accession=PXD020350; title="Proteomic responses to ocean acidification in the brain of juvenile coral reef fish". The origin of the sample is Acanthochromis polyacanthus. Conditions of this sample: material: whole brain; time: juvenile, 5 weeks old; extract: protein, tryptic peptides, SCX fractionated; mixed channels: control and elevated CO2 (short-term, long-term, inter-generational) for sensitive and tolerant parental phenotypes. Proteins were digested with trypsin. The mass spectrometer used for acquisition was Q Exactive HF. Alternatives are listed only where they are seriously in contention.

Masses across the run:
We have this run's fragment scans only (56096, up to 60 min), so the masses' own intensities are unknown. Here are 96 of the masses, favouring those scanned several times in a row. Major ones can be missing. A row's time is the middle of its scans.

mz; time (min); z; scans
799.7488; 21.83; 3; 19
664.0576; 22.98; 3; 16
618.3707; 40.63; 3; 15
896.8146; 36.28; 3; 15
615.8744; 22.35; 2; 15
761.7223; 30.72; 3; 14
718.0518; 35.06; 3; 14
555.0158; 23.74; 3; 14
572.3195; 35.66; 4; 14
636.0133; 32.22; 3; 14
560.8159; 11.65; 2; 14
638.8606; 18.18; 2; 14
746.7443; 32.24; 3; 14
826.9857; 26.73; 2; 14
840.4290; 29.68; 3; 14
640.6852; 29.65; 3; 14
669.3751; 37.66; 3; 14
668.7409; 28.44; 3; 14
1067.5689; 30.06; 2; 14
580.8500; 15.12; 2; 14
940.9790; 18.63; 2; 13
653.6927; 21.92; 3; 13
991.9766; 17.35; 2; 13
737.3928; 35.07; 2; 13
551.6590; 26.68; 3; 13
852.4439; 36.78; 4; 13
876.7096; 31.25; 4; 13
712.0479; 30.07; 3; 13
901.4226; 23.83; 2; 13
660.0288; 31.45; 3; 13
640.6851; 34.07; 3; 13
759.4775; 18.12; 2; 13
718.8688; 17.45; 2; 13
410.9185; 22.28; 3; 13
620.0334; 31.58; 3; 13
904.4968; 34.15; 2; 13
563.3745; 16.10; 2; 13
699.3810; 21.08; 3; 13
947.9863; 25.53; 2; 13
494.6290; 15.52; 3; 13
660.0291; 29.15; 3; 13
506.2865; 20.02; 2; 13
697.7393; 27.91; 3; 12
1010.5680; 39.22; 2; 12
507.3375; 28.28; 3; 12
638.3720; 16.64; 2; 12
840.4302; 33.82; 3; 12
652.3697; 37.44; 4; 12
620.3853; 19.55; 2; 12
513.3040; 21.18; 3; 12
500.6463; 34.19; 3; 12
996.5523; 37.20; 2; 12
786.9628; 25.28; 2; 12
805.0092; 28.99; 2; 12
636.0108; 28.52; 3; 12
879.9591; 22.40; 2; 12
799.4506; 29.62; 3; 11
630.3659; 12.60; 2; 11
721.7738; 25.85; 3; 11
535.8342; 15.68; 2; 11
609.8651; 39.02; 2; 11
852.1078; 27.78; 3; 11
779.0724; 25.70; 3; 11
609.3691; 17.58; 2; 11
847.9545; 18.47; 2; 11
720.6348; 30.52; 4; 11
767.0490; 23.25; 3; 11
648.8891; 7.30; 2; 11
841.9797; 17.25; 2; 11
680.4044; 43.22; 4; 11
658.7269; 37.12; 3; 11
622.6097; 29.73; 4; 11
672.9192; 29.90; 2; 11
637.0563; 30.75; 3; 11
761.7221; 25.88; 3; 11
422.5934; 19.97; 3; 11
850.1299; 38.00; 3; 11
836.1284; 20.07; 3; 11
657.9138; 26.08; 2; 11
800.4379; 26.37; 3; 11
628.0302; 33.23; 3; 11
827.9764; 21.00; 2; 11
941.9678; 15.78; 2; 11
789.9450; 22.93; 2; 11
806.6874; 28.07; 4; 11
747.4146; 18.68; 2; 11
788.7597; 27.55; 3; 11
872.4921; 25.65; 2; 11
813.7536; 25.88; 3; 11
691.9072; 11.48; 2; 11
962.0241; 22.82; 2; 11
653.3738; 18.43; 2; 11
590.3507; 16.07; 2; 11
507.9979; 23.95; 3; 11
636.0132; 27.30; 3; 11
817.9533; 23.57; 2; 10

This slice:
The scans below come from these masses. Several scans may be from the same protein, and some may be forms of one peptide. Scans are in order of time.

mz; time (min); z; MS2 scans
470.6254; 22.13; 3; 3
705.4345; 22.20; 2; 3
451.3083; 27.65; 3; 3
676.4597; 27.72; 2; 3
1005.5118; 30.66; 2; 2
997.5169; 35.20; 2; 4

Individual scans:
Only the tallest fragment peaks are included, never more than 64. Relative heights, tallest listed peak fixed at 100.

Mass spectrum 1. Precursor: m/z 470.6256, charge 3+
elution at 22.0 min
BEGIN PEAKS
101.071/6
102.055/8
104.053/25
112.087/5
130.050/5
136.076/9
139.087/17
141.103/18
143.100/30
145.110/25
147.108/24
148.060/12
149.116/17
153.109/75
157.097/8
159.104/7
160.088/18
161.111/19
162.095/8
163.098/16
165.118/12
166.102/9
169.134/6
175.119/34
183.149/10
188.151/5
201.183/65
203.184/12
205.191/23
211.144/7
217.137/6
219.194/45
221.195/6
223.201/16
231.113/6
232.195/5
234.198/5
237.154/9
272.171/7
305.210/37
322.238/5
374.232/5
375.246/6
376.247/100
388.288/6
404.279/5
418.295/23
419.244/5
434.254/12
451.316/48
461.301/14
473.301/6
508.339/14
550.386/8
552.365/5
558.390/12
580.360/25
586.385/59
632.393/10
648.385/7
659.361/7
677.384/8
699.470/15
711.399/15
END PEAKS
Peak annotations:
148.060,y1
580.360,y2
711.399,y3
376.247,b1
473.301,b2
586.385,b3
699.470,b4
130.050,y1-H2O
558.390,a3
102.055,Imm-E
104.053,Imm-M
305.210,whole tag
Peptide: (itraq8)-APLIMK(itraq8)E
Confidence: 0.99
Runners-up: nothing close
From: protein deglycase (A0A3Q1EZF6)

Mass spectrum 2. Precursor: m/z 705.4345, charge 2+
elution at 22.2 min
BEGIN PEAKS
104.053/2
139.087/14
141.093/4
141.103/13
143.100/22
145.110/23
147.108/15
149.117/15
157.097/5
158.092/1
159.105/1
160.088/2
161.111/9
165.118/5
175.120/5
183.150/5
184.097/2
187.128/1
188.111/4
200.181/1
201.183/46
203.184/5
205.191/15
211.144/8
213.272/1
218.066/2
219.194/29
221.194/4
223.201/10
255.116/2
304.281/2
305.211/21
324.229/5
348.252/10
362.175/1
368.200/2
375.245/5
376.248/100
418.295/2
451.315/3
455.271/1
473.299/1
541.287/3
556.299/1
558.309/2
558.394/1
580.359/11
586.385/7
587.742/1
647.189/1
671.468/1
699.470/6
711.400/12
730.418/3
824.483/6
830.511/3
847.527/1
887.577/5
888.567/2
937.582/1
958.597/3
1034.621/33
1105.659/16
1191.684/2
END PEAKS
The same neutral mass as scan 1, in a different charge state and at about the same time. The peaks in common include scan 1's b1, b2, b3, b4, y2 and y3.
Peak annotations:
580.359,y2
711.400,y3
824.483,y4
1034.621,y6
376.248,b1
473.299,b2
586.385,b3
699.470,b4
830.511,b5
348.252,a1
558.394,a3
324.229,internal PLI
455.271,internal PLIM
104.053,Imm-M
305.211,whole tag
Peptide: (itraq8)-APLIMK(itraq8)E
Confidence: 0.99
Runners-up: nothing close
From: protein deglycase (A0A3Q1EZF6)

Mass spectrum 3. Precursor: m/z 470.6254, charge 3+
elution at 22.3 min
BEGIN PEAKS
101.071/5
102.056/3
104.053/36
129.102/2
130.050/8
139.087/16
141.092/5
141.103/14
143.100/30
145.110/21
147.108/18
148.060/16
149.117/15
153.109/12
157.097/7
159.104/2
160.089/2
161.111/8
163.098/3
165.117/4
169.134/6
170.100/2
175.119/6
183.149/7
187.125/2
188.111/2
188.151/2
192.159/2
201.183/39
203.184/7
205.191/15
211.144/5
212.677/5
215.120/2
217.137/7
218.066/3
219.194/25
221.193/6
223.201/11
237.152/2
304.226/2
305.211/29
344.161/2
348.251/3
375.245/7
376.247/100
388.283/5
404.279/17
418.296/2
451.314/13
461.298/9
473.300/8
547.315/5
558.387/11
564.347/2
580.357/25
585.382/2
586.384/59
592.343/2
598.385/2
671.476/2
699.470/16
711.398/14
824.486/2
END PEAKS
Same neutral mass as scan 2, in a different charge state and at about the same time. The peaks in common include that scan's b1, b2, b3, b4, y2, y3 and y4.
Peak annotations:
148.060,y1
580.357,y2
711.398,y3
824.486,y4
376.247,b1
473.300,b2
586.384,b3
699.470,b4
130.050,y1-H2O
348.251,a1
558.387,a3
671.476,a4
183.149,internal PL-CO
211.144,internal PL
564.347,internal MK(itraq8)
102.056,Imm-E
104.053,Imm-M
305.211,whole tag
Peptide: (itraq8)-APLIMK(itraq8)E
Confidence: 0.99
Runners-up: nothing close
From: protein deglycase (A0A3Q1EZF6)

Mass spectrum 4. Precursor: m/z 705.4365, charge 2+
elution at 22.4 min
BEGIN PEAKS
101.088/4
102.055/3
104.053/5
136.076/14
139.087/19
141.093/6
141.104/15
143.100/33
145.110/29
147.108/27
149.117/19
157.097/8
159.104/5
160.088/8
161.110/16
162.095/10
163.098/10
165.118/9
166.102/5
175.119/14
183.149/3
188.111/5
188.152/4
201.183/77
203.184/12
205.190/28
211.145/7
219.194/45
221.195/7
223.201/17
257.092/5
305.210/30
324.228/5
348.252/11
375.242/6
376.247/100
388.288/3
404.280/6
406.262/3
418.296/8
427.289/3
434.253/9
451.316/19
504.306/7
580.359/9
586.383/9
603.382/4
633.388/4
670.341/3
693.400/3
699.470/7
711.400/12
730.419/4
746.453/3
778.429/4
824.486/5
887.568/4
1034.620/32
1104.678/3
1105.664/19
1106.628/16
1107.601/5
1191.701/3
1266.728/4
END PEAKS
Same neutral mass as scan 1, in a different charge state and at about the same time. Shared peaks include that scan's b1, b3, b4, y2 and y3.
Peak annotations:
580.359,y2
711.400,y3
824.486,y4
1034.620,y6
376.247,b1
586.383,b3
699.470,b4
348.252,a1
324.228,internal PLI
887.568,internal PLIMK(itraq8)
102.055,Imm-E
104.053,Imm-M
305.210,whole tag
Peptide: (itraq8)-APLIMK(itraq8)E
Confidence: 0.98
Runners-up: nothing close
From: protein deglycase (A0A3Q1EZF6)

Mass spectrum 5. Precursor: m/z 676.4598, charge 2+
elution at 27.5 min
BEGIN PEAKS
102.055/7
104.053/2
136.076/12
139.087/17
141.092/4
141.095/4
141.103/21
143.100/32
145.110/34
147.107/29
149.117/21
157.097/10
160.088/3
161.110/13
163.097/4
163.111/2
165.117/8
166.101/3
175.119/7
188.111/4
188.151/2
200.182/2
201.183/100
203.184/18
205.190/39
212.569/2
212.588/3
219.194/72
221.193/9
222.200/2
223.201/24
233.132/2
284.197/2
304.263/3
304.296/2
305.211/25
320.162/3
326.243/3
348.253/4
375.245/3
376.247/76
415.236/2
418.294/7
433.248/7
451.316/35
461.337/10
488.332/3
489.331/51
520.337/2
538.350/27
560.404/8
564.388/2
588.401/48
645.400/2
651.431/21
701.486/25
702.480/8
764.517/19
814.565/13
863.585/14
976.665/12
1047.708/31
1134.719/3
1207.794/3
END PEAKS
Peak annotations:
451.316,y1
538.350,y2
651.431,y3
764.517,y4
863.585,y5
976.665,y6
376.247,b1
489.331,b2
588.401,b3
701.486,b4
814.565,b5
520.337,y2-H2O
348.253,a1
461.337,a2
560.404,a3
326.243,internal LVI
305.211,whole tag
Peptide: (itraq8)-ALVILSK(itraq8)
Confidence: 0.99
Runners-up: nothing close
From: protein deglycase (A0A3Q1EZF6)

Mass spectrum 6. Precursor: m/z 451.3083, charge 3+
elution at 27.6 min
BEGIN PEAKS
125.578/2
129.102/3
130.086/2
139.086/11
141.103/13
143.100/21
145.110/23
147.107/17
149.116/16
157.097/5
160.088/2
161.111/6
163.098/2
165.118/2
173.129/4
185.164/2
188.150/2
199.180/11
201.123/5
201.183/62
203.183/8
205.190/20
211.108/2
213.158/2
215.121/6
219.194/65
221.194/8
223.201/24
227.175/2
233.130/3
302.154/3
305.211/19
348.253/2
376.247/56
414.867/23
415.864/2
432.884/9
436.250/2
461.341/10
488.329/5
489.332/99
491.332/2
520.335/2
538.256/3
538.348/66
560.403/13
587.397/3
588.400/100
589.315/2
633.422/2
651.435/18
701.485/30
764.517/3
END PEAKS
Same neutral mass as scan 5, in a different charge state and at about the same time. Recurring here: that scan's b1, b2, b3, b4, y2, y3 and y4.
Peak annotations:
538.348,y2
651.435,y3
764.517,y4
376.247,b1
489.332,b2
588.400,b3
701.485,b4
520.335,y2-H2O
633.422,y3-H2O
348.253,a1
461.341,a2
560.403,a3
173.129,internal LS-CO
185.164,internal LV-CO
199.180,internal IL-CO
201.123,internal LS
213.158,internal LV
227.175,internal IL
305.211,whole tag
Peptide: (itraq8)-ALVILSK(itraq8)
Confidence: 0.99
Runners-up: nothing close
From: protein deglycase (A0A3Q1EZF6)

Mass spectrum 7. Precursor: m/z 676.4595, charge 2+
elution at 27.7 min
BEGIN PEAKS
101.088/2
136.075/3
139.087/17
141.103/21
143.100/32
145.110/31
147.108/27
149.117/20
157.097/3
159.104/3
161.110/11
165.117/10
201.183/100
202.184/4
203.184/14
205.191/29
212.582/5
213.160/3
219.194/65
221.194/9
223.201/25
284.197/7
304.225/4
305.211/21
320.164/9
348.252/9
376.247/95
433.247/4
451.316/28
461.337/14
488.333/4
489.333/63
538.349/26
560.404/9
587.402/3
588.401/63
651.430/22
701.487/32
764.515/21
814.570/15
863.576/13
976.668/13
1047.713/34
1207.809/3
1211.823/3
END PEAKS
The same precursor as scan 5 and at about the same time. Recurring here: that scan's b4, b5, y1, y2, y3, y4, y5 and y6.
Peak annotations:
451.316,y1
538.349,y2
651.430,y3
764.515,y4
863.576,y5
976.668,y6
376.247,b1
489.333,b2
588.401,b3
701.487,b4
814.570,b5
348.252,a1
461.337,a2
560.404,a3
213.160,internal LV
305.211,whole tag
Peptide: (itraq8)-ALVILSK(itraq8)
Confidence: 0.99
Runners-up: nothing close
From: protein deglycase (A0A3Q1EZF6)

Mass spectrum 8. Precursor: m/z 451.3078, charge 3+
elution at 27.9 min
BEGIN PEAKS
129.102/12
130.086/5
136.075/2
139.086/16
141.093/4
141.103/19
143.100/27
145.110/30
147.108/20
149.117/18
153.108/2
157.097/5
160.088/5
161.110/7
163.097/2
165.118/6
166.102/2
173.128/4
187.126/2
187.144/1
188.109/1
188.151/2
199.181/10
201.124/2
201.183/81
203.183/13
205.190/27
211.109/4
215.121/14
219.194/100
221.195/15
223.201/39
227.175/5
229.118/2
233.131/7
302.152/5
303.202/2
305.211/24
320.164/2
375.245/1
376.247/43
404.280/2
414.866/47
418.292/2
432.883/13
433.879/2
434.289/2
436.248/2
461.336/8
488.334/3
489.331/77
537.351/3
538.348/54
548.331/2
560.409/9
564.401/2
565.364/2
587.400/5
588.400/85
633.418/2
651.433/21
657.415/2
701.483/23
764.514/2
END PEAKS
The same precursor as scan 6 and at about the same time. The peaks in common include that scan's b1, b2, b3, b4, y2, y3 and y4.
Peak annotations:
538.348,y2
651.433,y3
764.514,y4
376.247,b1
489.331,b2
588.400,b3
701.483,b4
434.289,y1-NH3
633.418,y3-H2O
461.336,a2
560.409,a3
305.211,whole tag
Peptide: (itraq8)-ALVILSK(itraq8)
Confidence: 0.99
Runners-up: nothing close
From: protein deglycase (A0A3Q1EZF6)

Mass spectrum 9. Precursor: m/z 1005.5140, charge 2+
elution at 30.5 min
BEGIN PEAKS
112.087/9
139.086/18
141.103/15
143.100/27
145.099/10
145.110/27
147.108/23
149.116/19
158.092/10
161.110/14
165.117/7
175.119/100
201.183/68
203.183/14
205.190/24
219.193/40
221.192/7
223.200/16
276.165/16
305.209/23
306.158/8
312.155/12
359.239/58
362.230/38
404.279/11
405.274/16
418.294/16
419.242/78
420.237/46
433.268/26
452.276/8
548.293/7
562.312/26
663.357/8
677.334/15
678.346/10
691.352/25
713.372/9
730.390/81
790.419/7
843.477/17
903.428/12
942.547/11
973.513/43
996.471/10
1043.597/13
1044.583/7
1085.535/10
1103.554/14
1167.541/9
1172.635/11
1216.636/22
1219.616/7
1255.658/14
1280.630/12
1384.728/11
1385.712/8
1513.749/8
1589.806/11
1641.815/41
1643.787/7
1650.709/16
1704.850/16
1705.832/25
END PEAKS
Peak annotations:
175.119,y1
306.158,y2
419.242,y3
730.390,y6
843.477,y7
942.547,y8
1043.597,y9
1172.635,y10
362.230,b1
433.268,b2
562.312,b3
691.352,b4
1167.541,b8
1280.630,b9
1704.850,b13
158.092,y1-NH3
713.372,y6-NH3
1513.749,y13-CH4SO
903.428,b6-CH4SO
1103.554,b8-CH4SO
1216.636,b9-CH4SO
405.274,a2
663.357,a4
973.513,precursor-CH4SO++
312.155,internal PVD
112.087,Imm-R-NH3
305.209,whole tag
Peptide: (itraq8)-GAEEM(ox)ETVIPVDIMR
Confidence: 0.99
Runners-up: nothing close
From: protein deglycase (A0A3Q1EZF6)

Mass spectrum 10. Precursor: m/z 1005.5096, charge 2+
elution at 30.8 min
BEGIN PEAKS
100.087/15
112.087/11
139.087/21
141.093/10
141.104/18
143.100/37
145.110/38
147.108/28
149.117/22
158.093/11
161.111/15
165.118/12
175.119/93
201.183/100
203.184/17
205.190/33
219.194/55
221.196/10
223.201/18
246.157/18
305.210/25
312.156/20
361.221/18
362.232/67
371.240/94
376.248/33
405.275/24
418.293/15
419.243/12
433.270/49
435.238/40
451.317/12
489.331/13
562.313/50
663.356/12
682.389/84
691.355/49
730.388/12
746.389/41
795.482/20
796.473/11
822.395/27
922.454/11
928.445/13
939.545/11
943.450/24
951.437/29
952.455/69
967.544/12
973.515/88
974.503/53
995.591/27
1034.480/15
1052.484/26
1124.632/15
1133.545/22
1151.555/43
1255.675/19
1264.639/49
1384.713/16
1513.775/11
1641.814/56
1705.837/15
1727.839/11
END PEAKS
The same precursor as scan 9 and at about the same time. A modification may sit on another residue here, which would move the fragments between the two sites. Recurring here: scan 9's b1, b2, b3, b4 and y1.
Peak annotations:
175.119,y1
435.238,y3
746.389,y6
362.232,b1
433.270,b2
562.313,b3
691.355,b4
822.395,b5
951.437,b6
1052.484,b7
1151.555,b8
1264.639,b9
158.093,y1-NH3
371.240,y3-CH4SO
682.389,y6-CH4SO
995.591,y9-CH4SO
1124.632,y10-CH4SO
1255.675,y11-CH4SO
1384.713,y12-CH4SO
1034.480,b7-H2O
1133.545,b8-H2O
405.275,a2
663.356,a4
973.515,precursor-CH4SO++
312.156,internal PVD
112.087,Imm-R-NH3
305.210,whole tag
Peptide: (itraq8)-GAEEMETVIPVDIM(ox)R
Confidence: 0.99
Runners-up: nothing close
From: protein deglycase (A0A3Q1EZF6)

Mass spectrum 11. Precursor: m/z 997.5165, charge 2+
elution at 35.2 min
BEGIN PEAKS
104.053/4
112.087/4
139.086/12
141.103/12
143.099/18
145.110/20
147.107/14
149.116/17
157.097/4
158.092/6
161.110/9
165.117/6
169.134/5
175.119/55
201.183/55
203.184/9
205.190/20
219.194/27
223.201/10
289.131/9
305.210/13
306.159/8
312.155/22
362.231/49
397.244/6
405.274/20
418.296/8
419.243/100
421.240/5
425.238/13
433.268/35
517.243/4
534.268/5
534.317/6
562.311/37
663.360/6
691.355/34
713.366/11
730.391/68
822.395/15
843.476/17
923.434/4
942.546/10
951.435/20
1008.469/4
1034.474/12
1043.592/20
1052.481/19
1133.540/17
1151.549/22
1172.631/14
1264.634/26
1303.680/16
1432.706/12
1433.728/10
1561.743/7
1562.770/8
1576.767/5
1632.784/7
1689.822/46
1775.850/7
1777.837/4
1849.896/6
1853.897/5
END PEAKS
Compared with scan 10, the neutral mass is about 15.99 Da lighter. Recurring here: scan 10's b3, b4, b5, b6, b7, b8, b9 and y1. Moved by the same mass: that scan's y3 to 419.243, y6 to 730.391.
Peak annotations:
175.119,y1
306.159,y2
419.243,y3
534.268,y4
730.391,y6
843.476,y7
942.546,y8
1043.592,y9
1172.631,y10
1303.680,y11
1432.706,y12
1561.743,y13
1632.784,y14
362.231,b1
433.268,b2
562.311,b3
691.355,b4
822.395,b5
951.435,b6
1052.481,b7
1151.549,b8
1264.634,b9
158.092,y1-NH3
289.131,y2-NH3
517.243,y4-NH3
713.366,y6-NH3
1034.474,b7-H2O
1133.540,b8-H2O
405.274,a2
534.317,a3
663.360,a4
312.155,internal PVD
425.238,internal IPVD
104.053,Imm-M
112.087,Imm-R-NH3
305.210,whole tag
Peptide: (itraq8)-GAEEMETVIPVDIMR
Confidence: 0.99
Runners-up: nothing close
From: protein deglycase (A0A3Q1EZF6)

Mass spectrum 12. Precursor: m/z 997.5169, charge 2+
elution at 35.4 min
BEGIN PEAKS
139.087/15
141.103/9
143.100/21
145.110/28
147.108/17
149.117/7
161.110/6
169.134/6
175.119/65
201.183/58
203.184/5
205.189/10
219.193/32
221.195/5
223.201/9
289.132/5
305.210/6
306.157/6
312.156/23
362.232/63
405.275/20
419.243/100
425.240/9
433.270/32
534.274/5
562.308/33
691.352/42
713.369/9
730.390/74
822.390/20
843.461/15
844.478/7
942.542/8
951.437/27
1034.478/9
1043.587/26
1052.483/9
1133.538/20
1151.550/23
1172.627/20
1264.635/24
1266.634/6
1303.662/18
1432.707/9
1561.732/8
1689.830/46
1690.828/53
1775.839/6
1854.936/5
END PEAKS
Same precursor as scan 11 and at about the same time. Shared peaks include that scan's y6, y7, y8, y9, y10, y11, y12 and y13.
Peak annotations:
175.119,y1
306.157,y2
419.243,y3
534.274,y4
730.390,y6
843.461,y7
942.542,y8
1043.587,y9
1172.627,y10
1303.662,y11
1432.707,y12
1561.732,y13
362.232,b1
433.270,b2
562.308,b3
691.352,b4
822.390,b5
951.437,b6
1052.483,b7
1151.550,b8
1264.635,b9
289.132,y2-NH3
713.369,y6-NH3
1034.478,b7-H2O
1133.538,b8-H2O
405.275,a2
312.156,internal PVD
425.240,internal IPVD
305.210,whole tag
Peptide: (itraq8)-GAEEMETVIPVDIMR
Confidence: 0.99
Runners-up: nothing close
From: protein deglycase (A0A3Q1EZF6)

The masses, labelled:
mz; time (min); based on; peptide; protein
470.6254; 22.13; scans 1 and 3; (itraq8)-APLIMK(itraq8)E; protein deglycase (A0A3Q1EZF6)
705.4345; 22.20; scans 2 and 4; (itraq8)-APLIMK(itraq8)E; protein deglycase (A0A3Q1EZF6)
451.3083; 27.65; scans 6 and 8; (itraq8)-ALVILSK(itraq8); protein deglycase (A0A3Q1EZF6)
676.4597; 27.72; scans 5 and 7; (itraq8)-ALVILSK(itraq8); protein deglycase (A0A3Q1EZF6)
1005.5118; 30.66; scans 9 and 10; (itraq8)-GAEEM(ox)ETVIPVDIMR; protein deglycase (A0A3Q1EZF6)
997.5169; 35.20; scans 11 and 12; (itraq8)-GAEEMETVIPVDIMR; protein deglycase (A0A3Q1EZF6)

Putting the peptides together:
- Scans 1, 2, 3, 4, 5, 6, 7, 8, 9, 10, 11 and 12: 3 peptides of protein deglycase (A0A3Q1EZF6). These scans cover residues 6-27 and 183-189 of its 189 residues.